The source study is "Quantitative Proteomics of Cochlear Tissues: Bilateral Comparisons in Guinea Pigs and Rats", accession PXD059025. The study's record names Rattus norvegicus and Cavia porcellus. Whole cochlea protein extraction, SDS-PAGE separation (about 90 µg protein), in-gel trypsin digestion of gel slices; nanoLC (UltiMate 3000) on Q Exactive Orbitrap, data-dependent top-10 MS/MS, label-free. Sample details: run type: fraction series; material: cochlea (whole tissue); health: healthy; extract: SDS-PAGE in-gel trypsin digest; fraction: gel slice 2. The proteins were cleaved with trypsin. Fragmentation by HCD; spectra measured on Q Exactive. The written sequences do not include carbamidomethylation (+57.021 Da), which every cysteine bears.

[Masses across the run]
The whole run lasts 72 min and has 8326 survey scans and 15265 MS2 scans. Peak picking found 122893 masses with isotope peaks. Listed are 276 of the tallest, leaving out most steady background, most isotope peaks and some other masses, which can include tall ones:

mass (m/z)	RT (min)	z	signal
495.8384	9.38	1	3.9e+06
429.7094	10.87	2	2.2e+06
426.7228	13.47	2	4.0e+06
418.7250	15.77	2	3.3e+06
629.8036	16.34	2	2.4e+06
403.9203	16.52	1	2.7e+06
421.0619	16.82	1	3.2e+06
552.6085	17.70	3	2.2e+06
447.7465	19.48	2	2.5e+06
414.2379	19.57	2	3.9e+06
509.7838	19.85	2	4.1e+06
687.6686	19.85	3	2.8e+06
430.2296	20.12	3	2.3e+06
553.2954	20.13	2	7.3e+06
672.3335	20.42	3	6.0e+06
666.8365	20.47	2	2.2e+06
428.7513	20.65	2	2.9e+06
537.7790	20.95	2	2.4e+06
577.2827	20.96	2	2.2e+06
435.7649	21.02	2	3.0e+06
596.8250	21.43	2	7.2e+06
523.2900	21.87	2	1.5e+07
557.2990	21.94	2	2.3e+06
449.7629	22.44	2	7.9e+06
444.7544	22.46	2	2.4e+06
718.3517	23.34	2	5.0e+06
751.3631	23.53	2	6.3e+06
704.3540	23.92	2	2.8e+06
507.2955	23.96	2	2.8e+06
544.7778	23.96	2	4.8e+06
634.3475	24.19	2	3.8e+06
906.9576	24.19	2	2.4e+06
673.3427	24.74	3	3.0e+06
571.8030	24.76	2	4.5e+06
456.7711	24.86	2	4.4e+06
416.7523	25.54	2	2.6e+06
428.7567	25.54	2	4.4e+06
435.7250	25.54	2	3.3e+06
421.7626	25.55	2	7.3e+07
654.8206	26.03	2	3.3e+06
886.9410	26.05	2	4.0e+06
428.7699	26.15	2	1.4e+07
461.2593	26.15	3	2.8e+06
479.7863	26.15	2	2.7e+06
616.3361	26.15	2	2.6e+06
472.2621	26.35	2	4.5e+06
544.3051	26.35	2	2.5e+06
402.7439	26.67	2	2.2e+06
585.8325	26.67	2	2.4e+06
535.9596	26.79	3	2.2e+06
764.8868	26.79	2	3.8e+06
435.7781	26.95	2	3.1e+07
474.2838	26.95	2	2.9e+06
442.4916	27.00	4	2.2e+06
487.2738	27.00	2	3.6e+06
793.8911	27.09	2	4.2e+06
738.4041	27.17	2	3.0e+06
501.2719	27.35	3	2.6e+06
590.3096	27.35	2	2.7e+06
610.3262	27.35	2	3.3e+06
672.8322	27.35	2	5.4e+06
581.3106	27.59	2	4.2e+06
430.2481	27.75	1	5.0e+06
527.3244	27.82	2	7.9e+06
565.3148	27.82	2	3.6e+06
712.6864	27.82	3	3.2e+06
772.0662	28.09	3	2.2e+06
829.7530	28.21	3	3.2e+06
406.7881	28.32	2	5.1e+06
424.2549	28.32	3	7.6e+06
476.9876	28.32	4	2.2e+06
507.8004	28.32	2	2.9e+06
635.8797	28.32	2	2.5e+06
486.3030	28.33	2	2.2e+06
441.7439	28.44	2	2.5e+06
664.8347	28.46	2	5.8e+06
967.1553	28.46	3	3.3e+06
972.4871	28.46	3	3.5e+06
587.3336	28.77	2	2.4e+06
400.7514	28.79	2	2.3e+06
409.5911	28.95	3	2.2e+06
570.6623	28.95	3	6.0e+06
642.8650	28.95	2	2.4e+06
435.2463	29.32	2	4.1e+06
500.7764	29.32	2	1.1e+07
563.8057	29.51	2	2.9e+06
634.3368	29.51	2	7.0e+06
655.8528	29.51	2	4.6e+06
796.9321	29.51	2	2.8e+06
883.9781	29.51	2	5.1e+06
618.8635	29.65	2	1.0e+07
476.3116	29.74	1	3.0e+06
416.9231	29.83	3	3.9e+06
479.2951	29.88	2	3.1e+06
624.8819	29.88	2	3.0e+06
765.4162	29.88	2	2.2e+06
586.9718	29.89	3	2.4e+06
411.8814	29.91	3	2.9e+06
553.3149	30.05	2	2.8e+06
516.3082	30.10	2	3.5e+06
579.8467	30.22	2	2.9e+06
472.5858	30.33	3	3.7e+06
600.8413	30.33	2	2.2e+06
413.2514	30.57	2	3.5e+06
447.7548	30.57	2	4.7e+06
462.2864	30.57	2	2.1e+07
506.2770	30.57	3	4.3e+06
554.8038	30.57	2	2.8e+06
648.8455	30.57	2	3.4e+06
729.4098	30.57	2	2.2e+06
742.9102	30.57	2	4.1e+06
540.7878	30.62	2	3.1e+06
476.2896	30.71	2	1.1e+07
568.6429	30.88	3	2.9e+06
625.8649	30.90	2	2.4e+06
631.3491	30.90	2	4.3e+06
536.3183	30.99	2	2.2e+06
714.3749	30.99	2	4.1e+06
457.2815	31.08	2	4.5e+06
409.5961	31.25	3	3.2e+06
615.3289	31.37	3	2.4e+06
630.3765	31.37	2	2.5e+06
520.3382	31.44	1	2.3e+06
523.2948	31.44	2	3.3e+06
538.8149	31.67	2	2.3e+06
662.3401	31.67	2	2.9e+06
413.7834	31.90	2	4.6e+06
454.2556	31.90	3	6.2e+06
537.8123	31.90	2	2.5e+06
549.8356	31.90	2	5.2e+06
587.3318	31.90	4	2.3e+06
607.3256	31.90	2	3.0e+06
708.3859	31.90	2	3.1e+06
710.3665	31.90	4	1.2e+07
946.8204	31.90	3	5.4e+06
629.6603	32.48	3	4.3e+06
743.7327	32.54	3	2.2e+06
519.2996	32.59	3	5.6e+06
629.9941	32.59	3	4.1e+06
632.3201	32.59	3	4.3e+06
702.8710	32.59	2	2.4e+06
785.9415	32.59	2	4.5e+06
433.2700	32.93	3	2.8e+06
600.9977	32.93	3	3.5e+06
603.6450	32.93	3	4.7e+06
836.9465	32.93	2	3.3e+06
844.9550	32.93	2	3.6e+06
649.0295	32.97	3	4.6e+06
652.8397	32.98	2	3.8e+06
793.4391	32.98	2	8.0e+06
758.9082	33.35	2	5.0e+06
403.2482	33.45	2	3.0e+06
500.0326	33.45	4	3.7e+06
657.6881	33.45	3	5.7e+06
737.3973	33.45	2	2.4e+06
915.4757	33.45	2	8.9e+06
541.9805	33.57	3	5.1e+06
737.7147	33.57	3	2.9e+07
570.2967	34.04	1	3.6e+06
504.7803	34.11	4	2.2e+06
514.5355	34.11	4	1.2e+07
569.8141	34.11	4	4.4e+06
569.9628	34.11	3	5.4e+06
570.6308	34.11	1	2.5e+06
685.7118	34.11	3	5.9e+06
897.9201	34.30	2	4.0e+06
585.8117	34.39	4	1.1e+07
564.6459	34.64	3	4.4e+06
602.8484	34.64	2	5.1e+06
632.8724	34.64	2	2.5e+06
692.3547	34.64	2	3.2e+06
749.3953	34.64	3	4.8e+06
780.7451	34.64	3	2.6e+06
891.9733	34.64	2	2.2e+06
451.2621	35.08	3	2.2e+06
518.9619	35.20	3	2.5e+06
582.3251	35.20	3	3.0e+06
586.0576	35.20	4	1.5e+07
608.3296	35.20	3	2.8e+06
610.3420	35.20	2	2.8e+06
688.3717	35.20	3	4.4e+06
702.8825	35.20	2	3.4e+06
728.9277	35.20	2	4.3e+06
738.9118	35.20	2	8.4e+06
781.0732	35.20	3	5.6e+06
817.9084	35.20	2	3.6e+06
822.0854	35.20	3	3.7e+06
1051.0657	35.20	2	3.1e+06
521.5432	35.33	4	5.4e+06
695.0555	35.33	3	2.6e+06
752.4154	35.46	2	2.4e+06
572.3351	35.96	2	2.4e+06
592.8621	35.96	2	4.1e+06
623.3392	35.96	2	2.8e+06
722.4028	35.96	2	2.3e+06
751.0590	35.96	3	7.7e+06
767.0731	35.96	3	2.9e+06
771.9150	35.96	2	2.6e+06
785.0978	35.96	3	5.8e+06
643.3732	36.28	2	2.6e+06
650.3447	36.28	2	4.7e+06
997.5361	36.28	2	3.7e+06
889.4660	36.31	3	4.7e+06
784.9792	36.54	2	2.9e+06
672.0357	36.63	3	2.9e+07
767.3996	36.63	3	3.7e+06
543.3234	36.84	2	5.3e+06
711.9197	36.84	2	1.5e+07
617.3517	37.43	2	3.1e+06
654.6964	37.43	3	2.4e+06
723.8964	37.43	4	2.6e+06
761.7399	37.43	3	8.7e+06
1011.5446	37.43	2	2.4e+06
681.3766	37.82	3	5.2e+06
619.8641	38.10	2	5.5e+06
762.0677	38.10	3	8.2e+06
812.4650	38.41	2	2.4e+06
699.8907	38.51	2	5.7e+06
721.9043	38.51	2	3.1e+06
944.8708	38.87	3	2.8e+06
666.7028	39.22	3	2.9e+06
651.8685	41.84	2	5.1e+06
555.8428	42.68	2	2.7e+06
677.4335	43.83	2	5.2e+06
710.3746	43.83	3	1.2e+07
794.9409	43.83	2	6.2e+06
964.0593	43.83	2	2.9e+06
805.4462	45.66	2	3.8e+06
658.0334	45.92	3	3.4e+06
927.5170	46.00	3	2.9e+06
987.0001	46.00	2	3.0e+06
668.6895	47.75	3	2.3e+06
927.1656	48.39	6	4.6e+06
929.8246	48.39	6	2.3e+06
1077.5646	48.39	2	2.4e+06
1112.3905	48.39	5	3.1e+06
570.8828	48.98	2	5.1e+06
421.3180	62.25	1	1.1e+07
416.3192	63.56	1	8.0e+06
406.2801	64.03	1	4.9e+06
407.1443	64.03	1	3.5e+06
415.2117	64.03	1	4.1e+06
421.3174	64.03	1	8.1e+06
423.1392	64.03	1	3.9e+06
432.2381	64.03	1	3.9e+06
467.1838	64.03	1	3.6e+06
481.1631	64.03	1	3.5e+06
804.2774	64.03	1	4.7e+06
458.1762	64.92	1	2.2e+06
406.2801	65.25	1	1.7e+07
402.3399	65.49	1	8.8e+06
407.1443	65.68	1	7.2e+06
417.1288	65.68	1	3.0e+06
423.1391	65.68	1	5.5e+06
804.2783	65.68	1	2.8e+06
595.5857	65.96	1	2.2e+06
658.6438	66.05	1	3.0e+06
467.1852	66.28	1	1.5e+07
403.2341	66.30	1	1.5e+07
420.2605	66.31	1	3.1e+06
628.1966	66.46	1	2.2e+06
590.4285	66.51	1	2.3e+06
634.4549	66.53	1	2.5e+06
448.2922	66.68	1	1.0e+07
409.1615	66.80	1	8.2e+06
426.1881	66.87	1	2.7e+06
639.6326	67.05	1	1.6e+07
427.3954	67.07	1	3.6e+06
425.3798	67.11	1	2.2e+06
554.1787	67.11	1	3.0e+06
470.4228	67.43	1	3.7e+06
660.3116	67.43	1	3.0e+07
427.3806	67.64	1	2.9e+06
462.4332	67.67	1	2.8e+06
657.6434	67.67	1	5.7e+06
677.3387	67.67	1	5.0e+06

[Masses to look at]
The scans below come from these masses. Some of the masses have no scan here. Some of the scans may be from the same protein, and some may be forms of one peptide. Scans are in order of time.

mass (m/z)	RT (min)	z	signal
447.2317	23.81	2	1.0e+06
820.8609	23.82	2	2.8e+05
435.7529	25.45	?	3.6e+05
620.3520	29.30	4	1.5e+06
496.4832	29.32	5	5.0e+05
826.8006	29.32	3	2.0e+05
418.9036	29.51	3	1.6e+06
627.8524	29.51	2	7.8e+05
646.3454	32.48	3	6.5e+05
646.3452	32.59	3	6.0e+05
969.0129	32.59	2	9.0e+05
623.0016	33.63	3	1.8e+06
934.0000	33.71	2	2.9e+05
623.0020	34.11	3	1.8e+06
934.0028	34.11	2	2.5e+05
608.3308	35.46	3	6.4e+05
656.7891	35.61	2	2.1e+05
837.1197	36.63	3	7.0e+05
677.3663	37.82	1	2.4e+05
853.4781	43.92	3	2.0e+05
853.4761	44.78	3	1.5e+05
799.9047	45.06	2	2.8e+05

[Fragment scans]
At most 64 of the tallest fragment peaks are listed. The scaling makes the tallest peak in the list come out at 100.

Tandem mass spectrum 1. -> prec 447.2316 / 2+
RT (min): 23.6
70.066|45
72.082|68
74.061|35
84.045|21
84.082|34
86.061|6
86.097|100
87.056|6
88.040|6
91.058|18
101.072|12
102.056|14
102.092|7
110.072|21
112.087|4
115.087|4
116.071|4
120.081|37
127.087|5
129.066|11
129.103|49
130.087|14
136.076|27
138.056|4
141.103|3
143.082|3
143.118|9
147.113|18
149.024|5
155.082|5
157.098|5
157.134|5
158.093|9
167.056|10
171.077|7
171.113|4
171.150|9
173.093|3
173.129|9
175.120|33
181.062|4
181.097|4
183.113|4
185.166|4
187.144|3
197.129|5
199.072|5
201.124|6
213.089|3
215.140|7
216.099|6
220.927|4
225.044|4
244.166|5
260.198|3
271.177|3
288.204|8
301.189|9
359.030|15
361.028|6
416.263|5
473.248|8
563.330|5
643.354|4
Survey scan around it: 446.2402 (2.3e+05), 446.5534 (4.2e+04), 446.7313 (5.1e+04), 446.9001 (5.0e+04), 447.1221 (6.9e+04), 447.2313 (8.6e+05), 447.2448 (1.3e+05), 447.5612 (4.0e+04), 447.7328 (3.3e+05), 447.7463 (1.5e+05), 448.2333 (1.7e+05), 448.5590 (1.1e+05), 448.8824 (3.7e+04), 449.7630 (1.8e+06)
Marked peaks: 175.12 = y1 +R, 288.20 = y2 +L, 416.26 = y3 +Q, 563.33 = y4 +F, 216.10 = b2 +TN, 158.09 = y1-NH3, 271.18 = y2-NH3, 199.07 = b2-NH3, 74.06 = a1, 84.05 = imm(Q-NH3), 86.10 = imm(L/I), 87.06 = imm(N), 88.04 = imm(D), 101.07 = imm(Q), 112.09 = imm(R-NH3), 120.08 = imm(F)
First choice: TNDFQLR (confident)
Protein: Alpha-macroglobulin (Q60486, Cavia porcellus)

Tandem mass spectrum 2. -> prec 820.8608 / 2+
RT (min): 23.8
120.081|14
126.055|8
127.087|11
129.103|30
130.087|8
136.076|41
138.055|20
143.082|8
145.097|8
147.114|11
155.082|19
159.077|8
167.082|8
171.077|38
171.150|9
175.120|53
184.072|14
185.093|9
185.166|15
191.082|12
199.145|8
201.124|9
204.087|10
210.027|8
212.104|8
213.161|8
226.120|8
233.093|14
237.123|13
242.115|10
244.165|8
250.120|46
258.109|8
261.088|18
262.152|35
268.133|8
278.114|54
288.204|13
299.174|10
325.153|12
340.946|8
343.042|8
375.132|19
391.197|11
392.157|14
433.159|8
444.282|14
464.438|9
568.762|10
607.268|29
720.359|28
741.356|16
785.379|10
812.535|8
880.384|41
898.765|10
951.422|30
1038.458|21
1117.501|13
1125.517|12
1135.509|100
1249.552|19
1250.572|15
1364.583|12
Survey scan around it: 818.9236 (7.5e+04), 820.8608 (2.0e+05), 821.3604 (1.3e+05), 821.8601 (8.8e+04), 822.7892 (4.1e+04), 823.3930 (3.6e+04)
Marked peaks: 175.12 = y1 +R, 262.15 = y2 +S, 391.20 = y3 +E, 607.27 = y5 +SE, 720.36 = y6 +L, 880.38 = y7 +C, 951.42 = y8 +A, 1038.46 = y9 +S, 1135.51 = y10 +P, 1249.55 = y11 +N, 278.11 = b2 +NY, 392.16 = b3 +N, 1117.50 = y10-H2O, 261.09 = b2-NH3, 375.13 = b3-NH3, 250.12 = a2, 159.08 = internal SA, 167.08 = internal PS-H2O, 185.09 = internal PS, 201.12 = internal LS, 212.10 = internal NP, 433.16 = internal SEES, 136.08 = imm(Y)
First choice: NYNNPSACLSEESR (confident)
Protein: Alpha-macroglobulin (Q60486, Cavia porcellus)

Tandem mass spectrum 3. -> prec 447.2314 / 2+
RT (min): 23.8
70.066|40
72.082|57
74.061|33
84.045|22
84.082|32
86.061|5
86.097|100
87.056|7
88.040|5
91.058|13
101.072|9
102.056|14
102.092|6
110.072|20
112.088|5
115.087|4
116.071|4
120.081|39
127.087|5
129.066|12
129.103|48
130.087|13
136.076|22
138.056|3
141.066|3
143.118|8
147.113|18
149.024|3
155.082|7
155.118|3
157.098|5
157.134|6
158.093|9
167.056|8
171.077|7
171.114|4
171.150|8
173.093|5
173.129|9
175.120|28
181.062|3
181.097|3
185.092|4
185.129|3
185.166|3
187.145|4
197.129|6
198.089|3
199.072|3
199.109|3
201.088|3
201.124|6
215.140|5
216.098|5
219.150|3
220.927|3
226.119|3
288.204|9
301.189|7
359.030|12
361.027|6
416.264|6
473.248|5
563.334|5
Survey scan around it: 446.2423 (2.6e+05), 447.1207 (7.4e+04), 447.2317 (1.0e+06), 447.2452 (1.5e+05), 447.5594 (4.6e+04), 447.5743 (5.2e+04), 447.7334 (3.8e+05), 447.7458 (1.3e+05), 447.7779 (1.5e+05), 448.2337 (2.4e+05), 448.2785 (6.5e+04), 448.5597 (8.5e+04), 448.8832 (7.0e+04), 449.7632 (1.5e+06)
The same precursor as scan 1 and at about the same time. The peaks in common include that scan's b2, y1, y2, y3 and y4.
Marked peaks: 175.12 = y1 +R, 288.20 = y2 +L, 416.26 = y3 +Q, 563.33 = y4 +F, 216.10 = b2 +TN, 158.09 = y1-NH3, 198.09 = b2-H2O, 199.07 = b2-NH3, 74.06 = a1, 84.05 = imm(Q-NH3), 86.10 = imm(L/I), 87.06 = imm(N), 88.04 = imm(D), 101.07 = imm(Q), 112.09 = imm(R-NH3), 120.08 = imm(F)
First choice: TNDFQLR (confident)
Protein: Alpha-macroglobulin (Q60486, Cavia porcellus)

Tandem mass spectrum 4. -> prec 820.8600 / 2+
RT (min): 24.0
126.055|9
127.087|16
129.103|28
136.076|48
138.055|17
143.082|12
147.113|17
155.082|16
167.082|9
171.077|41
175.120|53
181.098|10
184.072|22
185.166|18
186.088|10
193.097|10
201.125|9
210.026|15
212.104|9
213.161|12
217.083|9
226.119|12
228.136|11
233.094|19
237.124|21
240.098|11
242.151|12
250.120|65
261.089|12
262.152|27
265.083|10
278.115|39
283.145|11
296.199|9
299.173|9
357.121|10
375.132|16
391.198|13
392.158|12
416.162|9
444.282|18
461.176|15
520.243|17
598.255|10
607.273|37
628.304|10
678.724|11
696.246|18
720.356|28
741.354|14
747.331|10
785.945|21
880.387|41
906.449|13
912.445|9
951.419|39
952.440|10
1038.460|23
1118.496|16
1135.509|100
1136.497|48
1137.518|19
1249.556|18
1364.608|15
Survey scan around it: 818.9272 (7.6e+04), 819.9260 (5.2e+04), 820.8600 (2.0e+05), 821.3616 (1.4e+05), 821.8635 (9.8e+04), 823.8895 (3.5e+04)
Same precursor as scan 2 and at about the same time. Shared peaks include that scan's y3, y5, y6, y7, y8, y9, y10 and y11.
Marked peaks: 175.12 = y1 +R, 262.15 = y2 +S, 391.20 = y3 +E, 520.24 = y4 +E, 607.27 = y5 +S, 720.36 = y6 +L, 880.39 = y7 +C, 951.42 = y8 +A, 1038.46 = y9 +S, 1135.51 = y10 +P, 1249.56 = y11 +N, 278.12 = b2 +NY, 392.16 = b3 +N, 261.09 = b2-NH3, 375.13 = b3-NH3, 250.12 = a2, 201.13 = internal LS, 212.10 = internal NP, 217.08 = internal SE, 416.16 = internal PSAC, 136.08 = imm(Y)
First choice: NYNNPSACLSEESR (confident)
Protein: Alpha-macroglobulin (Q60486, Cavia porcellus)

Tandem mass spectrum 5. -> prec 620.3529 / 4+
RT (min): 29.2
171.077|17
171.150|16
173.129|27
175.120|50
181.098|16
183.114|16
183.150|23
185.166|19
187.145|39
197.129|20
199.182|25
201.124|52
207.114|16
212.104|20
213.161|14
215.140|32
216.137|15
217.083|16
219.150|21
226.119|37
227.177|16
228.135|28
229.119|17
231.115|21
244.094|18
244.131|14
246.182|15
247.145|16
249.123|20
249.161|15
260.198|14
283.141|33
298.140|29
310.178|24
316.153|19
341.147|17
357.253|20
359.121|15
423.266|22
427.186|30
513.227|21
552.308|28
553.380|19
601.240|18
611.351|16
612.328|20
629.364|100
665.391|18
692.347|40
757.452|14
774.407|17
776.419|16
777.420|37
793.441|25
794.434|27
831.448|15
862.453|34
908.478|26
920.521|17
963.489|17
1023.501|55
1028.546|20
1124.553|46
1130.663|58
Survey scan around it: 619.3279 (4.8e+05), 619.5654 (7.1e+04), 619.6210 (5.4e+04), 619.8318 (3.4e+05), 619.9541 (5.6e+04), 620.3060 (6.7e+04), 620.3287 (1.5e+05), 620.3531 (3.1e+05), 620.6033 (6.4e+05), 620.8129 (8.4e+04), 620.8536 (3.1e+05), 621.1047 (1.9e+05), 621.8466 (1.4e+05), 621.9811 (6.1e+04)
Marked peaks: 246.18 = y2 +VK, 629.36 = y6, 757.45 = y7 +K, 920.52 = y8 +Y, 1130.66 = y10 +PI, 216.14 = b2 +SK, 777.42 = b7, 611.35 = y6-H2O, 793.44 = y14-NH3++, 612.33 = b6-H2O
First choice: SKDSLVFVQTDKPIYKPGQTVK (probable)
Protein: Alpha-macroglobulin (Q60486, Cavia porcellus)

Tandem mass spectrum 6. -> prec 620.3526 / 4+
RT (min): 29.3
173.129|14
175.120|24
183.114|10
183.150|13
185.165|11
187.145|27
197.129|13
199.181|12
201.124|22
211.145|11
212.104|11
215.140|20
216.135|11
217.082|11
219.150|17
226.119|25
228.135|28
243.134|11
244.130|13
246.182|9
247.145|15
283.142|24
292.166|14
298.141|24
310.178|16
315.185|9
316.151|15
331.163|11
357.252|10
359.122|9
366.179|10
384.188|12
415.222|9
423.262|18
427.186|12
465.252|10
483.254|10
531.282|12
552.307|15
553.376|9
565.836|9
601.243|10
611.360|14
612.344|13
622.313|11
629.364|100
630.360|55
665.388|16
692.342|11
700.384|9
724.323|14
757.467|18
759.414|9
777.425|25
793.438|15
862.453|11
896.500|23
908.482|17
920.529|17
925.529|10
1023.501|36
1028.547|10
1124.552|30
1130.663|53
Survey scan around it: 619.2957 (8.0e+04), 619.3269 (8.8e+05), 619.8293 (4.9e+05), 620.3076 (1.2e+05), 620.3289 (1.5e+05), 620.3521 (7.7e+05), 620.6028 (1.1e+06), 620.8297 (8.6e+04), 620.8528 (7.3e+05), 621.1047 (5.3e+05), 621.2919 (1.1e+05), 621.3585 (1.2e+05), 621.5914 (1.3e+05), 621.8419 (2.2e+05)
The same precursor as scan 5 and at about the same time. The peaks in common include that scan's b2, b7, y2, y6, y7, y8 and y10.
Marked peaks: 246.18 = y2 +VK, 629.36 = y6, 315.19 = y6++, 757.47 = y7 +K, 920.53 = y8 +Y, 1130.66 = y10 +PI, 565.84 = y10++, 216.14 = b2 +SK, 331.16 = b3 +D, 531.28 = b5 +SL, 630.36 = b6 +V, 777.43 = b7 +F, 925.53 = b16++, 611.36 = y6-H2O, 793.44 = y14-NH3++, 612.34 = b6-H2O, 759.41 = b7-H2O, 283.14 = internal PGQ, 298.14 = internal DSL-H2O, 316.15 = internal DSL, 384.19 = internal PGQT, 415.22 = internal DSLV
First choice: SKDSLVFVQTDKPIYKPGQTVK (probable)
Protein: Alpha-macroglobulin (Q60486, Cavia porcellus)

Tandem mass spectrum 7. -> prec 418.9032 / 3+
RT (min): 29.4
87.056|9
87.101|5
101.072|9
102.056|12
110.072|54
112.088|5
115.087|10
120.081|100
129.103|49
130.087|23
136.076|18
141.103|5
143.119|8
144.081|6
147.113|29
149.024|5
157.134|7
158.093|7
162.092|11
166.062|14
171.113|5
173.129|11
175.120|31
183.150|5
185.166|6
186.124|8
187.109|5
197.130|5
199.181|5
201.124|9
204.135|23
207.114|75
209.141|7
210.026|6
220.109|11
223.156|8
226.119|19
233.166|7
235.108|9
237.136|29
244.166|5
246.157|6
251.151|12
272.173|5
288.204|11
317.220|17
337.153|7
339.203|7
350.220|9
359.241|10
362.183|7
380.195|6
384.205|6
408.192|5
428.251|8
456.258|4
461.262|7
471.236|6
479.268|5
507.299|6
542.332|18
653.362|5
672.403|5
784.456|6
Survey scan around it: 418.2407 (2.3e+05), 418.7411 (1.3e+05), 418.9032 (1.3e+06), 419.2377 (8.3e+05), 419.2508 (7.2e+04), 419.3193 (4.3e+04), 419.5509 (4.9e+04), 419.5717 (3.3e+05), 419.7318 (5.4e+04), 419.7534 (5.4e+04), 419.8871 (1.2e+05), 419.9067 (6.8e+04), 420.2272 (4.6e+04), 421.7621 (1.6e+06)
Marked peaks: 147.11 = y1 +K, 204.14 = y2 +G, 317.22 = y3 +L, 542.33 = y5 +PQ, 784.46 = y7 +LE, 461.26 = y8++ +H, 235.11 = b2 +SF, 471.24 = b4 +VH, 129.10 = y1-H2O, 130.09 = y1-NH3, 186.12 = y2-H2O, 187.11 = y2-NH3, 428.25 = y4-NH3, 653.36 = y6-H2O, 207.11 = a2, 143.12 = internal LG-CO, 171.11 = internal LG, 209.14 = internal VH-CO, 223.16 = internal HL-CO, 226.12 = internal PQ, 237.14 = internal VH, 251.15 = internal HL, 339.20 = internal PQL, 350.22 = internal VHL, 362.18 = internal HLE-H2O, 380.20 = internal HLE, 384.21 = internal FVH, 101.07 = imm(Q), 102.06 = imm(E), 110.07 = imm(H), 120.08 = imm(F)
First choice: SFVHLEPQLGK (confident)
Protein: Alpha-macroglobulin (Q60486, Cavia porcellus)

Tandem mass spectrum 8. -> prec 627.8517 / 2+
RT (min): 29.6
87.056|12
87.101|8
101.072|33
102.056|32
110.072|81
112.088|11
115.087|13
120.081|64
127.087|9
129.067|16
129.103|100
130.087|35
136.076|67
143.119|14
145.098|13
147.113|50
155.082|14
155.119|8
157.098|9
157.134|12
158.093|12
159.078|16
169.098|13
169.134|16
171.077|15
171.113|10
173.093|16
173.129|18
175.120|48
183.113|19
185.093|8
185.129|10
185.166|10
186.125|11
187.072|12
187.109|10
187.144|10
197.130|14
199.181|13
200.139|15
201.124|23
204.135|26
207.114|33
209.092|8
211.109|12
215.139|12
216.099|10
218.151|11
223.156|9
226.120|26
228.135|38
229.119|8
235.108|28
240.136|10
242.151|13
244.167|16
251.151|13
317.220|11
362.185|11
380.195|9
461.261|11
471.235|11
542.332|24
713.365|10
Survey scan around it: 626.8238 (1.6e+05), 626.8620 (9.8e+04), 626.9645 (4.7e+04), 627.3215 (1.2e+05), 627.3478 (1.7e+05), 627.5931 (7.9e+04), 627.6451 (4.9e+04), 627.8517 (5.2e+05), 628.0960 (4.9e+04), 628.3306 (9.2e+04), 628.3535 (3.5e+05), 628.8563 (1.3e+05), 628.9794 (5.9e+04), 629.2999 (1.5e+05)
Same neutral mass as scan 7, in a different charge state and at about the same time. Shared peaks include scan 7's b2, b4, y1, y2, y3, y5 and y8++.
Marked peaks: 147.11 = y1 +K, 204.14 = y2 +G, 317.22 = y3 +L, 542.33 = y5 +PQ, 461.26 = y8++ +HLE, 235.11 = b2 +SF, 471.24 = b4 +VH, 713.37 = b6 +LE, 129.10 = y1-H2O, 130.09 = y1-NH3, 186.13 = y2-H2O, 187.11 = y2-NH3, 207.11 = a2, 362.19 = internal HLE-H2O, 380.20 = internal HLE, 101.07 = imm(Q), 102.06 = imm(E), 110.07 = imm(H), 120.08 = imm(F)
First choice: SFVHLEPQLGK (confident)
Protein: Alpha-macroglobulin (Q60486, Cavia porcellus)

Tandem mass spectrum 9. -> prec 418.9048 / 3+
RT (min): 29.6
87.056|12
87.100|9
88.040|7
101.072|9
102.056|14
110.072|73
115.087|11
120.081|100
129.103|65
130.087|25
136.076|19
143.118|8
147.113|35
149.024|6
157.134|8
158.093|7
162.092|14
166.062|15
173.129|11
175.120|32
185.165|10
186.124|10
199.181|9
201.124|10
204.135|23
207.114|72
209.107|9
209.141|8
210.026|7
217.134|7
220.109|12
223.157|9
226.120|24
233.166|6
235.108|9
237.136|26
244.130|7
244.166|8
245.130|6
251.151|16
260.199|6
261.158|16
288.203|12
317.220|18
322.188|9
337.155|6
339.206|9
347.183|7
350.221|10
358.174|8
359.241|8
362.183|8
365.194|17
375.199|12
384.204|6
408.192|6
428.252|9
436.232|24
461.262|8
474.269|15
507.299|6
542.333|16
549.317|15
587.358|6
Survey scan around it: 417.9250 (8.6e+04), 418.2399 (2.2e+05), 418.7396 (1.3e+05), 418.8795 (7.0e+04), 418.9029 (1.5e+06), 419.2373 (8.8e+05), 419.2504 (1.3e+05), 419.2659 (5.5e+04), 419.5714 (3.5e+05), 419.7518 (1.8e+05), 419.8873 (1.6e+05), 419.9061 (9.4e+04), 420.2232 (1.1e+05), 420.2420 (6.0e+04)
The same neutral mass as scan 8, at another charge and at about the same time. The peaks in common include scan 8's b2, y1, y2, y3, y5 and y8++.
Marked peaks: 147.11 = y1 +K, 204.14 = y2 +G, 317.22 = y3 +L, 542.33 = y5 +PQ, 461.26 = y8++ +HLE, 235.11 = b2 +SF, 129.10 = y1-H2O, 130.09 = y1-NH3, 186.12 = y2-H2O, 428.25 = y4-NH3, 207.11 = a2, 339.21 = internal PQL, 350.22 = internal VHL, 384.20 = internal FVH, 101.07 = imm(Q), 102.06 = imm(E), 110.07 = imm(H), 120.08 = imm(F)
First choice: SFVHLEPQLGK (confident)
Protein: Alpha-macroglobulin (Q60486, Cavia porcellus)

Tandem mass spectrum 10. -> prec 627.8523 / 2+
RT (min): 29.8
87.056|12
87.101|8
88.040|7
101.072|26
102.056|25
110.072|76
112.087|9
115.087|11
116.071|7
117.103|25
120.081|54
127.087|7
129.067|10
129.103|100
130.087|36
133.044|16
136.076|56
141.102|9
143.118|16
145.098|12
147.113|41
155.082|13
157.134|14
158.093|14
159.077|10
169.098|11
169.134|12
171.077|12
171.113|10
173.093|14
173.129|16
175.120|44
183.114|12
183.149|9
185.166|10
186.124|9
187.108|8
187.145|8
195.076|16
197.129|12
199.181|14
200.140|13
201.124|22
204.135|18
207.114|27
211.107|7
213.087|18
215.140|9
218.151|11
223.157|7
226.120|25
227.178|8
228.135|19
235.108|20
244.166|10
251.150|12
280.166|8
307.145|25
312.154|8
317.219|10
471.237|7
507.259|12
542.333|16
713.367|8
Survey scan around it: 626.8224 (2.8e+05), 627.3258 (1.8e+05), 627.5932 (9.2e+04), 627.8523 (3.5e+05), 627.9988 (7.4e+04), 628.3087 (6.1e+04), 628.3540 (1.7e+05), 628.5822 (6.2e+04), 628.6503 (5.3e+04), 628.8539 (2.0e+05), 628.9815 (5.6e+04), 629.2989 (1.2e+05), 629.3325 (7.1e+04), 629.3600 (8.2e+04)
The same precursor as scan 8 and at about the same time. Recurring here: that scan's b2, b4, b6, y1, y2, y3 and y5.
Marked peaks: 147.11 = y1 +K, 204.14 = y2 +G, 317.22 = y3 +L, 542.33 = y5 +PQ, 235.11 = b2 +SF, 471.24 = b4 +VH, 713.37 = b6 +LE, 129.10 = y1-H2O, 130.09 = y1-NH3, 186.12 = y2-H2O, 187.11 = y2-NH3, 207.11 = a2, 101.07 = imm(Q), 102.06 = imm(E), 110.07 = imm(H), 120.08 = imm(F)
First choice: SFVHLEPQLGK (confident)
Protein: Alpha-macroglobulin (Q60486, Cavia porcellus)

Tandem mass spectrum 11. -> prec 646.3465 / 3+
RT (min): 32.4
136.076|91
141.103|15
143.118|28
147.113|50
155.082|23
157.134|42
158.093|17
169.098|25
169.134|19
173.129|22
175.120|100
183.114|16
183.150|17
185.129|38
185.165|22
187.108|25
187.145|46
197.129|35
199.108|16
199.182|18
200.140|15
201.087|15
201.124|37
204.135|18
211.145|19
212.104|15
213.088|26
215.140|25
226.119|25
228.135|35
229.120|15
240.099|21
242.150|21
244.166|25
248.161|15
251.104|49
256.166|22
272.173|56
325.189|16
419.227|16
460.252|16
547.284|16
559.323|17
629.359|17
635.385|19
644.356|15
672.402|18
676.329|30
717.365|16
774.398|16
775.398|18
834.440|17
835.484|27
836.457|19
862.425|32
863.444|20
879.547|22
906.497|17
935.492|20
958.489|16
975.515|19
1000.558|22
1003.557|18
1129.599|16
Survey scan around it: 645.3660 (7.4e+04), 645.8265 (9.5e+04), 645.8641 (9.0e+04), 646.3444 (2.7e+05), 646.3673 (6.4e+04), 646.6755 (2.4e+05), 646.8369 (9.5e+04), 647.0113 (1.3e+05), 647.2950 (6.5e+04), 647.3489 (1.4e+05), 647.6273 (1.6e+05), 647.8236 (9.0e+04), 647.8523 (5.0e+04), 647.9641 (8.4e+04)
Marked peaks: 147.11 = y1 +K, 248.16 = y2 +T, 419.23 = y4 +GN, 547.28 = y5 +Q, 676.33 = y6 +E, 775.40 = y7 +V, 862.43 = y8 +S, 975.52 = y9 +L, 228.14 = b3 +GGI, 958.49 = y9-NH3, 200.14 = a3, 136.08 = imm(Y)
First choice: GGIVQSGTYVLSVEQGNTK (confident)
Protein: Alpha-macroglobulin (Q60486, Cavia porcellus)

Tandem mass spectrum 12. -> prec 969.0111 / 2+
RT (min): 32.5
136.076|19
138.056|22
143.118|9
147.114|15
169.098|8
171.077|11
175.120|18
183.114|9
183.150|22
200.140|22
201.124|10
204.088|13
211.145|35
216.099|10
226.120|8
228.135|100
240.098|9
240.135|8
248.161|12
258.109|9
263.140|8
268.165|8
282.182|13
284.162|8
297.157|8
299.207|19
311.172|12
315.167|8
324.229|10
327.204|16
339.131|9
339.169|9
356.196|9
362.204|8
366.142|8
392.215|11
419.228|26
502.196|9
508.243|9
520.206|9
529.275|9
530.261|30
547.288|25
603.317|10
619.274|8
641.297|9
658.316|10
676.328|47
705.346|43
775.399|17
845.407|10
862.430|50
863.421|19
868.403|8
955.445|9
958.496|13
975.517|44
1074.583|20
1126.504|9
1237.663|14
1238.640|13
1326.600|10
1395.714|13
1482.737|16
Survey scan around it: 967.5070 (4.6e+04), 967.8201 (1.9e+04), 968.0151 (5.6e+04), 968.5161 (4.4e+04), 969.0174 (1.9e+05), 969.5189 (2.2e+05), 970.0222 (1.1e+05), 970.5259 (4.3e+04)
Same neutral mass as scan 11, in a different charge state and at about the same time. Shared peaks include that scan's y1, y2, y4, y5, y6, y7, y8 and y9.
Marked peaks: 147.11 = y1 +K, 248.16 = y2 +T, 362.20 = y3 +N, 419.23 = y4 +G, 547.29 = y5 +Q, 676.33 = y6 +E, 775.40 = y7 +V, 862.43 = y8 +S, 975.52 = y9 +L, 1074.58 = y10 +V, 1395.71 = y13 +GTY, 1482.74 = y14 +S, 228.14 = b3 +GGI, 327.20 = b4 +V, 863.42 = b9, 529.28 = y5-H2O, 530.26 = y5-NH3, 658.32 = y6-H2O, 958.50 = y9-NH3, 200.14 = a3, 299.21 = a4, 183.11 = internal LS-H2O, 201.12 = internal LS, 216.10 = internal QS, 240.10 = internal EQ-H2O, 258.11 = internal EQ, 263.14 = internal YV, 297.16 = internal VQS-H2O, 315.17 = internal VQS, 136.08 = imm(Y)
First choice: GGIVQSGTYVLSVEQGNTK (confident)
Protein: Alpha-macroglobulin (Q60486, Cavia porcellus)
Probably co-isolated: VSVPLIAQGNSYPSETSGK [z=2] - 392.22 = y4, 705.35 = y7, 868.40 = y8, 955.45 = y9, 1126.50 = y11

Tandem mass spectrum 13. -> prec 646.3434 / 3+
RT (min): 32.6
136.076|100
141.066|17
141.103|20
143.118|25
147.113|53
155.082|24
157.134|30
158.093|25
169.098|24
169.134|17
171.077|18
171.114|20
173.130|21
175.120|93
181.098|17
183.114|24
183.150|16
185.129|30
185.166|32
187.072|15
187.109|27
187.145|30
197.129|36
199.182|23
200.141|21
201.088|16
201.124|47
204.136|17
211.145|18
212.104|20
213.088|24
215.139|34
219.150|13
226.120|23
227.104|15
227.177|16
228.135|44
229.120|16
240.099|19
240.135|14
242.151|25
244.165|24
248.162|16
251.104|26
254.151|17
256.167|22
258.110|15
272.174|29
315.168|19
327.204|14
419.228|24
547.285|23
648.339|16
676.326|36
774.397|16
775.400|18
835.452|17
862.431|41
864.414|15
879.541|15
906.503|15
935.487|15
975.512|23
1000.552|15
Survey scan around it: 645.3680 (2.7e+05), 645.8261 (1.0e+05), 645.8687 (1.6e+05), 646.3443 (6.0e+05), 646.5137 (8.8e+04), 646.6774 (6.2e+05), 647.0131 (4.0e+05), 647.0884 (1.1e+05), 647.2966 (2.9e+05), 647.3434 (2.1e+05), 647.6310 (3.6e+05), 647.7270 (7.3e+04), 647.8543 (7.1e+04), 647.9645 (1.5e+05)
Same neutral mass as scan 12, in a different charge state and at about the same time. Recurring here: that scan's y1, y2, y4, y5, y6, y7, y8 and y9.
Marked peaks: 147.11 = y1 +K, 248.16 = y2 +T, 419.23 = y4 +GN, 547.29 = y5 +Q, 676.33 = y6 +E, 775.40 = y7 +V, 862.43 = y8 +S, 975.51 = y9 +L, 228.14 = b3 +GGI, 327.20 = b4 +V, 200.14 = a3, 315.17 = internal VQS, 136.08 = imm(Y)
First choice: GGIVQSGTYVLSVEQGNTK (confident)
Protein: Alpha-macroglobulin (Q60486, Cavia porcellus)

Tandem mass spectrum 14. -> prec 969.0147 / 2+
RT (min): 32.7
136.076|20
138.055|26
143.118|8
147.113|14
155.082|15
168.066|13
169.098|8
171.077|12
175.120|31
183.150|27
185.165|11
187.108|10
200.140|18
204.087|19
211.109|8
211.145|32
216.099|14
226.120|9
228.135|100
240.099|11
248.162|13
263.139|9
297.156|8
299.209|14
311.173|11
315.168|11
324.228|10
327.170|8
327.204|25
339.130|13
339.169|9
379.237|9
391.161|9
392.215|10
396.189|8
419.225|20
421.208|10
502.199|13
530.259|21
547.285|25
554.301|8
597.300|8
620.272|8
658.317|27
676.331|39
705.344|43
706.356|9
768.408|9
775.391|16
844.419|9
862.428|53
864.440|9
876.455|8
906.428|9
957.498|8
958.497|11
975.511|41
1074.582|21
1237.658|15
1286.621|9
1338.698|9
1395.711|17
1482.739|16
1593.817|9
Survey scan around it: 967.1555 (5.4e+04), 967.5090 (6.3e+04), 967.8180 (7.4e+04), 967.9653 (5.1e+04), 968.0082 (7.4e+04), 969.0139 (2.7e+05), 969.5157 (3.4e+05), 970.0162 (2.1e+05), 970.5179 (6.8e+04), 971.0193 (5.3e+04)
Same neutral mass as scan 11, at another charge and at about the same time. The peaks in common include that scan's y1, y2, y4, y5, y6, y7, y8 and y9.
Marked peaks: 147.11 = y1 +K, 248.16 = y2 +T, 419.23 = y4 +GN, 547.29 = y5 +Q, 676.33 = y6 +E, 775.39 = y7 +V, 862.43 = y8 +S, 975.51 = y9 +L, 1074.58 = y10 +V, 1237.66 = y11 +Y, 1338.70 = y12 +T, 1395.71 = y13 +G, 1482.74 = y14 +S, 228.14 = b3 +GGI, 327.20 = b4 +V, 530.26 = y5-NH3, 658.32 = y6-H2O, 844.42 = y8-H2O, 957.50 = y9-H2O, 958.50 = y9-NH3, 200.14 = a3, 299.21 = a4, 169.10 = internal SV-H2O, 187.11 = internal SV, 216.10 = internal QS, 263.14 = internal YV, 297.16 = internal VQS-H2O, 315.17 = internal VQS, 421.21 = internal GTYV, 136.08 = imm(Y)
First choice: GGIVQSGTYVLSVEQGNTK (confident)
Protein: Alpha-macroglobulin (Q60486, Cavia porcellus)

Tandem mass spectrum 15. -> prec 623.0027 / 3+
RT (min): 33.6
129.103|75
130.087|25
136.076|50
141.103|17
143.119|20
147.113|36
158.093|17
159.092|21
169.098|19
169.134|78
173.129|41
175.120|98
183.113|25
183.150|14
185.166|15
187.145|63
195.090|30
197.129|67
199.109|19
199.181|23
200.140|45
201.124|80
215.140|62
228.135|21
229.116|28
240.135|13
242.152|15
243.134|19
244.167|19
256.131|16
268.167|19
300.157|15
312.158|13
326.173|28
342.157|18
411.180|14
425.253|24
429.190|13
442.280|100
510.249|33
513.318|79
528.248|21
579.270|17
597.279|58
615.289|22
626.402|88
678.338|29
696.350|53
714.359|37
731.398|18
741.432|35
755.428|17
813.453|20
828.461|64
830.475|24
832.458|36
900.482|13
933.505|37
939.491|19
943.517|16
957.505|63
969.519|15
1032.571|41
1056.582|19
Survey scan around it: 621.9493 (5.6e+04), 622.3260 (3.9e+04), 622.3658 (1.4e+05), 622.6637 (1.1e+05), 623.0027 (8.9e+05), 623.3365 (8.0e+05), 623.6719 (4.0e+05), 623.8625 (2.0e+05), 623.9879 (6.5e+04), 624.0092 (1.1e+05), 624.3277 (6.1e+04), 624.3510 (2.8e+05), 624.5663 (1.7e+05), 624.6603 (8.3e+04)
Marked peaks: 175.12 = y1 +R, 442.28 = y4 +PVA, 513.32 = y5 +A, 626.40 = y6 +L, 741.43 = y7 +D, 828.46 = y8 +S, 957.51 = y9 +E, 1056.58 = y10 +V, 195.09 = b2 +GH, 342.16 = b3 +F, 429.19 = b4 +S, 615.29 = b6 +VS, 714.36 = b7 +V, 158.09 = y1-NH3, 425.25 = y4-NH3, 939.49 = y9-H2O, 411.18 = b4-H2O, 510.25 = b5-H2O, 597.28 = b6-H2O, 696.35 = b7-H2O, 141.10 = internal AP-CO, 169.10 = internal AP, 169.13 = internal VP-CO, 197.13 = internal VP, 268.17 = internal APV, 300.16 = internal DLA, 326.17 = internal PVE
First choice: GHFSVSVPVESDLAPVAR (confident)
Protein: Alpha-macroglobulin (Q60486, Cavia porcellus)

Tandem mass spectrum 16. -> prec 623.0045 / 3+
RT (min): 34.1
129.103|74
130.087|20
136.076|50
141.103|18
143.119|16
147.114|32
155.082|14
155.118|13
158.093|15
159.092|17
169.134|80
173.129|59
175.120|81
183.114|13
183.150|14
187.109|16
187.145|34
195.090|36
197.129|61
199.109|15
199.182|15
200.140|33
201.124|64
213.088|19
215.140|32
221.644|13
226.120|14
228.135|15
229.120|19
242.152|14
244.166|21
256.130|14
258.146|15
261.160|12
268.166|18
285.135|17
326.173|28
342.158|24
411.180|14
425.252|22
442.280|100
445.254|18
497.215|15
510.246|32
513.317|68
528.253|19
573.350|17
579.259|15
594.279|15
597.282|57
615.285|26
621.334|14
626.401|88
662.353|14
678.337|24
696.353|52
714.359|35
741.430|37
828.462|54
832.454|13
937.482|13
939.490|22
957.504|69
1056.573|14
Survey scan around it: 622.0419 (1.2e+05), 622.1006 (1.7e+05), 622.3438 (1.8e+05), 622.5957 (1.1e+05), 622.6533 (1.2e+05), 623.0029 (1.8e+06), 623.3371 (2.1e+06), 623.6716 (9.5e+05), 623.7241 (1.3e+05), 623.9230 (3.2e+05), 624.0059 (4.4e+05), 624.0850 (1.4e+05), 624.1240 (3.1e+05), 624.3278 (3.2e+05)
The same precursor as scan 15. Recurring here: scan 15's y1, y4, y5, y6, y7, y8, y9 and y10.
Marked peaks: 175.12 = y1 +R, 442.28 = y4 +PVA, 221.64 = y4++, 513.32 = y5 +A, 626.40 = y6 +L, 741.43 = y7 +D, 828.46 = y8 +S, 957.50 = y9 +E, 1056.57 = y10 +V, 195.09 = b2 +GH, 342.16 = b3 +F, 615.29 = b6 +SVS, 714.36 = b7 +V, 158.09 = y1-NH3, 425.25 = y4-NH3, 939.49 = y9-H2O, 411.18 = b4-H2O, 510.25 = b5-H2O, 597.28 = b6-H2O, 696.35 = b7-H2O, 169.13 = internal VP-CO, 187.11 = internal SV, 197.13 = internal VP, 201.12 = internal VE-CO, 229.12 = internal VE, 268.17 = internal APV, 285.14 = internal HF, 326.17 = internal PVE
First choice: GHFSVSVPVESDLAPVAR (confident)
Protein: Alpha-macroglobulin (Q60486, Cavia porcellus)

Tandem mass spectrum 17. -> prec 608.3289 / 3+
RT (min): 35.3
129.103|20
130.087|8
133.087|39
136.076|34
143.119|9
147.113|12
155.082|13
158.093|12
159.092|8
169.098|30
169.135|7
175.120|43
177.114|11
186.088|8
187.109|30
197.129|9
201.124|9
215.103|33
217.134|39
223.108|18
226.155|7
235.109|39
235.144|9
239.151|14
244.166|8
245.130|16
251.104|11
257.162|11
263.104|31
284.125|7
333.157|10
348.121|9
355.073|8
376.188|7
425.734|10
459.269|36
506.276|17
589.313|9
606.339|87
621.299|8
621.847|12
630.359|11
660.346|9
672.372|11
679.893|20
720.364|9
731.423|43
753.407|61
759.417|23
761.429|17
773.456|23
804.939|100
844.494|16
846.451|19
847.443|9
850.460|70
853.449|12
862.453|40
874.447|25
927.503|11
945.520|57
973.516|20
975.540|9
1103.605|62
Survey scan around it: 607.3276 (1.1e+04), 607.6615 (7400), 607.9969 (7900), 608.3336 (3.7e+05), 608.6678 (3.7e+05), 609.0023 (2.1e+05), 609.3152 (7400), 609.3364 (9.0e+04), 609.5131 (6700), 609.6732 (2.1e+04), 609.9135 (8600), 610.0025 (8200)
Marked peaks: 175.12 = y1 +R, 459.27 = y4 +GQV, 606.34 = y5 +F, 753.41 = y6 +F, 850.46 = y7 +P, 425.73 = y7++, 1103.61 = y10 +PGV, 630.36 = y11++ +R, 679.89 = y12++ +V, 761.43 = y13++ +Y, 804.94 = y14++ +S, 862.45 = y15++ +D, 215.10 = b2 +VD, 720.36 = b6, 874.45 = b8 +PG, 973.52 = b9 +V, 158.09 = y1-NH3, 257.16 = y2-NH3, 589.31 = y5-NH3, 621.85 = y11-NH3++, 853.45 = y15-H2O++, 284.13 = b3-H2O, 187.11 = a2, 846.45 = a8, 945.52 = a9, 155.08 = internal PG, 169.14 = internal VP-CO, 186.09 = internal GQ, 197.13 = internal VP, 217.13 = internal PF-CO, 223.11 = internal SY-CO, 245.13 = internal PF, 251.10 = internal SY, 333.16 = internal FGQ, 506.28 = internal SYVR, 136.08 = imm(Y)
First choice: VDSYVRPGVPFFGQVR (confident)
Protein: Alpha-macroglobulin (Q60486, Cavia porcellus)

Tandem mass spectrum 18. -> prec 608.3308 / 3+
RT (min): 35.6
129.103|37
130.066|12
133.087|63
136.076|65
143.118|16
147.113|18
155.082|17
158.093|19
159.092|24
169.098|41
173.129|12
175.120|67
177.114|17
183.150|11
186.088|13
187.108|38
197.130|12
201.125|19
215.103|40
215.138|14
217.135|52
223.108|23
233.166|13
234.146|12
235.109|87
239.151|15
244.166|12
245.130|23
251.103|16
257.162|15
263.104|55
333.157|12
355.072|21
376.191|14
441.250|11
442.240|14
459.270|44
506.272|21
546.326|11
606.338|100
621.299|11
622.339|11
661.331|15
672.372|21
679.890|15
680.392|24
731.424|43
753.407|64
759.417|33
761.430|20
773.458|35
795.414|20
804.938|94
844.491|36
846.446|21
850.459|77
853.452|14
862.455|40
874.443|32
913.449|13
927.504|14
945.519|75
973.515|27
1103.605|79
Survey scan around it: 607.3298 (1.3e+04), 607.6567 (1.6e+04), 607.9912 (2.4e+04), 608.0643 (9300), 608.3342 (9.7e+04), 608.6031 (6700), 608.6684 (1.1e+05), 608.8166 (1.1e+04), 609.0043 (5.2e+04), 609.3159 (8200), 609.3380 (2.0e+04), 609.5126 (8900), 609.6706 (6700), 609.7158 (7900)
Same precursor as scan 17 and at about the same time. The peaks in common include scan 17's y5, y6, y7, y10, y12++, y13++, y14++ and y15++.
Marked peaks: 175.12 = y1 +R, 459.27 = y4 +GQV, 606.34 = y5 +F, 753.41 = y6 +F, 850.46 = y7 +P, 1103.61 = y10 +PGV, 679.89 = y12++ +VR, 761.43 = y13++ +Y, 804.94 = y14++ +S, 862.46 = y15++ +D, 215.10 = b2 +VD, 874.44 = b8, 973.52 = b9 +V, 158.09 = y1-NH3, 257.16 = y2-NH3, 442.24 = y4-NH3, 853.45 = y15-H2O++, 187.11 = a2, 846.45 = a8, 945.52 = a9, 155.08 = internal PG, 186.09 = internal GQ, 197.13 = internal VP, 217.14 = internal PF-CO, 223.11 = internal SY-CO, 245.13 = internal PF, 251.10 = internal SY, 333.16 = internal FGQ, 506.27 = internal SYVR, 136.08 = imm(Y), 680.39 = y12++ M+1
First choice: VDSYVRPGVPFFGQVR (confident)
Protein: Alpha-macroglobulin (Q60486, Cavia porcellus)

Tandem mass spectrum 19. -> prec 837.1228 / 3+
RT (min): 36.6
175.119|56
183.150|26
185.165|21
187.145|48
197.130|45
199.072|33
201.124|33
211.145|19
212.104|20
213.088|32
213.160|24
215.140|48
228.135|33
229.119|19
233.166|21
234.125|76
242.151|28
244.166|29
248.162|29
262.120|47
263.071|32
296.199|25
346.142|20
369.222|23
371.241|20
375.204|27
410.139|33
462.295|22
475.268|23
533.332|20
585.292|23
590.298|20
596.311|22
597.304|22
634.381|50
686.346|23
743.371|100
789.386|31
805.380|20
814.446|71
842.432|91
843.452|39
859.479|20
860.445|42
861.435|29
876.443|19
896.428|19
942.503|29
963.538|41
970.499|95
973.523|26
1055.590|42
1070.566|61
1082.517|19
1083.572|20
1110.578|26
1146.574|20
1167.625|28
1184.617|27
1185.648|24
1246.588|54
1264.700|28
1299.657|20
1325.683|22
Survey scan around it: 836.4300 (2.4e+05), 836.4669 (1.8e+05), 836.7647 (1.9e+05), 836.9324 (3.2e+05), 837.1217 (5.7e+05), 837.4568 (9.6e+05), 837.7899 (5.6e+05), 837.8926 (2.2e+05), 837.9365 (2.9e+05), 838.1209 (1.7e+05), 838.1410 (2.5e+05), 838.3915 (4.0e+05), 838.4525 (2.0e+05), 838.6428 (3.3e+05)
Marked peaks: 248.16 = y2 +TK, 462.30 = y4 +TI, 533.33 = y5 +A, 634.38 = y6 +T, 963.54 = y9 +SEI, 1167.63 = y11 +GF, 1325.68 = y13 +GT, 585.29 = b5, 686.35 = b6 +T, 743.37 = b7 +G, 842.43 = b8 +V, 970.50 = b9 +Q, 1083.57 = b10 +L, 1184.62 = b11 +T, 859.48 = y8-NH3, 371.24 = a3, 814.45 = a8, 942.50 = a9, 1055.59 = a10
First choice: IREEGTGVQLTGTGFSEITATITK (confident)
Protein: Alpha-macroglobulin (Q60486, Cavia porcellus)

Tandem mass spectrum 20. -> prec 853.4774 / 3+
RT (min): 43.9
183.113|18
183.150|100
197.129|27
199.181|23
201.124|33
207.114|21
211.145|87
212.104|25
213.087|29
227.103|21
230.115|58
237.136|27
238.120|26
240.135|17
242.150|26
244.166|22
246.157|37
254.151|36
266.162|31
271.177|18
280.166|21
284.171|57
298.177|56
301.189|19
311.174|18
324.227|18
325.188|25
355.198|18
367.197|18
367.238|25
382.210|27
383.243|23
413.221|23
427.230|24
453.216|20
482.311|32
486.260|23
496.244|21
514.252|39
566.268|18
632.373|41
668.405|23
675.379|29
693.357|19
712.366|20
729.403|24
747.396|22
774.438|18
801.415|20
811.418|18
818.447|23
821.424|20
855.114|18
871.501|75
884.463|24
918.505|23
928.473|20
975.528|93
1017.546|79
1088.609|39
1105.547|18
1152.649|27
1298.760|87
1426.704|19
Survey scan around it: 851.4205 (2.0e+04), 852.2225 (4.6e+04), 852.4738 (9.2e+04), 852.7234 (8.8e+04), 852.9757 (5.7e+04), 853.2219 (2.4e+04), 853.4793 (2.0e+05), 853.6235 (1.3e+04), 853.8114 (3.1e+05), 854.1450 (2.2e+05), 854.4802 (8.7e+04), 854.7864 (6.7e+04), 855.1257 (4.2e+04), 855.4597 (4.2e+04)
Marked peaks: 284.17 = y2 +HK, 383.24 = y3 +V, 482.31 = y4 +V, 668.41 = y6 +SV, 918.51 = y8 +SY, 975.53 = y9 +G, 1088.61 = y10 +L, 1298.76 = y12 +PL, 801.42 = y15++ +SSE, 747.40 = b7, 266.16 = y2-H2O, 254.15 = b3-H2O, 382.21 = b4-H2O, 729.40 = b7-H2O, 244.17 = a3, 280.17 = internal PLS-H2O, 298.18 = internal PLS, 324.23 = internal PLL, 514.25 = internal PLSSE
First choice: GLTQLSFPLSSEPLLGSYSVVVHK (probable)
Protein: Alpha-macroglobulin (Q60486, Cavia porcellus)

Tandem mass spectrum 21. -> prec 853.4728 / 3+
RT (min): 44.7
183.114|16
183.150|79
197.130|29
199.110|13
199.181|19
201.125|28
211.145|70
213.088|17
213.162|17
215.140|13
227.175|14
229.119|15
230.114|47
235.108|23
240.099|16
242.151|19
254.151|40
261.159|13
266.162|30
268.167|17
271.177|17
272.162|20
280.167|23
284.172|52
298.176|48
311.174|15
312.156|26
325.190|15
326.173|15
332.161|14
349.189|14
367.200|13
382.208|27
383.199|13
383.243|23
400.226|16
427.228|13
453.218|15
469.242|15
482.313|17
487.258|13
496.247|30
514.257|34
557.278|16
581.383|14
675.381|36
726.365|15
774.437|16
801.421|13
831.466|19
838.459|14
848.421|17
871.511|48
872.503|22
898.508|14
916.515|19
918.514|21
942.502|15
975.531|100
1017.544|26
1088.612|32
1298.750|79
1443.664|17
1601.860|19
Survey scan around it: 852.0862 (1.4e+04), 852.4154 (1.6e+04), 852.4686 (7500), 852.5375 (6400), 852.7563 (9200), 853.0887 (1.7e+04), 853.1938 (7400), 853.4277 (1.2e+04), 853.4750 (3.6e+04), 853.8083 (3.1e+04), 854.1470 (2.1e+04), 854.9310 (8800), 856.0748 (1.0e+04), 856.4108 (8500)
The same precursor as scan 20. The peaks in common include that scan's y2, y3, y4, y8, y9, y10, y12 and y15++.
Marked peaks: 284.17 = y2 +HK, 383.24 = y3 +V, 482.31 = y4 +V, 581.38 = y5 +V, 831.47 = y7 +YS, 918.51 = y8 +S, 975.53 = y9 +G, 1088.61 = y10 +L, 1298.75 = y12 +PL, 1601.86 = y15 +SSE, 801.42 = y15++, 272.16 = b3 +GLT, 400.23 = b4 +Q, 266.16 = y2-H2O, 254.15 = b3-H2O, 382.21 = b4-H2O, 383.20 = b4-NH3, 280.17 = internal PLS-H2O, 298.18 = internal PLS, 332.16 = internal SFP, 514.26 = internal PLSSE
First choice: GLTQLSFPLSSEPLLGSYSVVVHK (confident)
Protein: Alpha-macroglobulin (Q60486, Cavia porcellus)

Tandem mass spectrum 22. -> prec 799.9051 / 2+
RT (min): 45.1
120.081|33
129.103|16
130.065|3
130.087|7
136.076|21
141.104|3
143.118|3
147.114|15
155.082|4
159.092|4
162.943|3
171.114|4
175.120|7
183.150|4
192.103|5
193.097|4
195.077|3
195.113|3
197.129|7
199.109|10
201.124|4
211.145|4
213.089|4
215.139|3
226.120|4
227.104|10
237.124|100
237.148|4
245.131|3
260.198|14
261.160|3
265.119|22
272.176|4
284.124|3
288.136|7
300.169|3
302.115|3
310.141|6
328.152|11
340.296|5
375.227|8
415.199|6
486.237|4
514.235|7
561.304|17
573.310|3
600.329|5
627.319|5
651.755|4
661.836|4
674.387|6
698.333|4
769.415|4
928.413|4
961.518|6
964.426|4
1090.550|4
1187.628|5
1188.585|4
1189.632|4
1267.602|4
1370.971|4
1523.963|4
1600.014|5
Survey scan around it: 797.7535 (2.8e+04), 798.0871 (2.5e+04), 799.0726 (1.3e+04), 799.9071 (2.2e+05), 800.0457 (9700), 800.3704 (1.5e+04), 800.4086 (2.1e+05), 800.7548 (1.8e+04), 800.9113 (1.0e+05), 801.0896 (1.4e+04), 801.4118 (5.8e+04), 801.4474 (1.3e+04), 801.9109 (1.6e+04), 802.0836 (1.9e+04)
Marked peaks: 147.11 = y1 +K, 260.20 = y2 +L, 375.23 = y3 +D, 561.30 = y4 +W, 674.39 = y5 +I, 961.52 = y7 +TW, 1090.55 = y8 +E, 1187.63 = y9 +P, 265.12 = b2 +TY, 129.10 = y1-H2O, 130.09 = y1-NH3, 237.12 = a2, 199.11 = internal PE-CO, 227.10 = internal PE, 245.13 = internal FP, 272.18 = internal WI-CO, 288.14 = internal TW, 300.17 = internal WI, 302.12 = internal WD, 310.14 = internal PET-H2O, 328.15 = internal PET, 415.20 = internal IWD, 514.24 = internal PETW, 627.32 = internal PETWI, 120.08 = imm(F), 136.08 = imm(Y), 159.09 = imm(W)
First choice: TYFPETWIWDLK (confident)
Protein: a variant or close relative of Alpha-macroglobulin (Q60486, Cavia porcellus)

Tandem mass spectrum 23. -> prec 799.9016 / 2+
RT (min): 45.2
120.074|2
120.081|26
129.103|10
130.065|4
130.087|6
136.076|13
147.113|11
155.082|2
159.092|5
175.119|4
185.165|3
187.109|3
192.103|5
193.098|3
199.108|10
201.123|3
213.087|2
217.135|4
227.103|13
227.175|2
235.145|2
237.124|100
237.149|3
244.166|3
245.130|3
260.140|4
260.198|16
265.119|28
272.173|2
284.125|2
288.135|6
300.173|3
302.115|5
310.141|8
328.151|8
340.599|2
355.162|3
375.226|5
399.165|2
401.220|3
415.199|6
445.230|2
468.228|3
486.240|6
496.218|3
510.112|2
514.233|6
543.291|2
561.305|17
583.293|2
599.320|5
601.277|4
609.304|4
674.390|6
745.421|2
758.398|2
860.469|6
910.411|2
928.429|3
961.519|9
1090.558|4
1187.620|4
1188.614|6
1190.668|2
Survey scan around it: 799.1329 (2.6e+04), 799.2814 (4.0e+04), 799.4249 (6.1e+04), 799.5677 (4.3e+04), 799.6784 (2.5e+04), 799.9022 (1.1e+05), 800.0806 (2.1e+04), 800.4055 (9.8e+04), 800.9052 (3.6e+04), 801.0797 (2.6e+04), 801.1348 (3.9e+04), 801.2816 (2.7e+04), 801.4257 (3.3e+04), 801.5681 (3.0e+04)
The same precursor as scan 22 and at about the same time. Shared peaks include scan 22's y1, y2, y3, y4, y5, y7, y8 and y9.
Marked peaks: 147.11 = y1 +K, 260.20 = y2 +L, 375.23 = y3 +D, 561.31 = y4 +W, 674.39 = y5 +I, 860.47 = y6 +W, 961.52 = y7 +T, 1090.56 = y8 +E, 1187.62 = y9 +P, 265.12 = b2 +TY, 129.10 = y1-H2O, 130.09 = y1-NH3, 543.29 = y4-H2O, 237.12 = a2, 199.11 = internal PE-CO, 217.14 = internal FP-CO, 227.10 = internal PE, 245.13 = internal FP, 260.14 = internal TW-CO, 288.14 = internal TW, 300.17 = internal WI, 302.12 = internal WD, 310.14 = internal PET-H2O, 328.15 = internal PET, 401.22 = internal TWI, 415.20 = internal IWD, 514.23 = internal PETW, 601.28 = internal WIWD, 120.08 = imm(F), 136.08 = imm(Y), 159.09 = imm(W), 1188.61 = y9 M+1
First choice: TYFPETWIWDLK (confident)
Protein: a variant or close relative of Alpha-macroglobulin (Q60486, Cavia porcellus)

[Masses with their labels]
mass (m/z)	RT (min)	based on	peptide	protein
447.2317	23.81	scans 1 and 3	TNDFQLR	Alpha-macroglobulin (Q60486)
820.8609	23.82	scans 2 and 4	NYNNPSACLSEESR	Alpha-macroglobulin (Q60486)
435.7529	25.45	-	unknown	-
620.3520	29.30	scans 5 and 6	SKDSLVFVQTDKPIYKPGQTVK	Alpha-macroglobulin (Q60486)
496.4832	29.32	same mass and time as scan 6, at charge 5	SKDSLVFVQTDKPIYKPGQTVK	Alpha-macroglobulin (Q60486)
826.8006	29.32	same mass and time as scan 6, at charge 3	SKDSLVFVQTDKPIYKPGQTVK	Alpha-macroglobulin (Q60486)
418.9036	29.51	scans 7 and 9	SFVHLEPQLGK	Alpha-macroglobulin (Q60486)
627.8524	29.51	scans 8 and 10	SFVHLEPQLGK	Alpha-macroglobulin (Q60486)
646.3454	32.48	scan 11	GGIVQSGTYVLSVEQGNTK	Alpha-macroglobulin (Q60486)
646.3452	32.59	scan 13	GGIVQSGTYVLSVEQGNTK	Alpha-macroglobulin (Q60486)
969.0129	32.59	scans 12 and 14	GGIVQSGTYVLSVEQGNTK	Alpha-macroglobulin (Q60486)
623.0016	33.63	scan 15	GHFSVSVPVESDLAPVAR	Alpha-macroglobulin (Q60486)
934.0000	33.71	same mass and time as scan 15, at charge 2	GHFSVSVPVESDLAPVAR	Alpha-macroglobulin (Q60486)
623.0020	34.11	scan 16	GHFSVSVPVESDLAPVAR	Alpha-macroglobulin (Q60486)
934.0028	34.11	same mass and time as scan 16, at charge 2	GHFSVSVPVESDLAPVAR	Alpha-macroglobulin (Q60486)
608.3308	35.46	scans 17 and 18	VDSYVRPGVPFFGQVR	Alpha-macroglobulin (Q60486)
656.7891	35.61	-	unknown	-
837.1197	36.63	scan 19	IREEGTGVQLTGTGFSEITATITK	Alpha-macroglobulin (Q60486)
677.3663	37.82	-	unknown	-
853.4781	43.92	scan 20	GLTQLSFPLSSEPLLGSYSVVVHK	Alpha-macroglobulin (Q60486)
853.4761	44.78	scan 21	GLTQLSFPLSSEPLLGSYSVVVHK	Alpha-macroglobulin (Q60486)
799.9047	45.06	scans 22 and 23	TYFPETWIWDLK	a variant or close relative of Alpha-macroglobulin (Q60486)

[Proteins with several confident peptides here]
- Scans 1, 2, 3, 4, 5, 6, 7, 8, 9, 10, 11, 12, 13, 14, 15, 16, 17, 18, 19, 20, 21, 22 and 23: 10 peptides of Alpha-macroglobulin (Q60486, Cavia porcellus) or of its close relatives.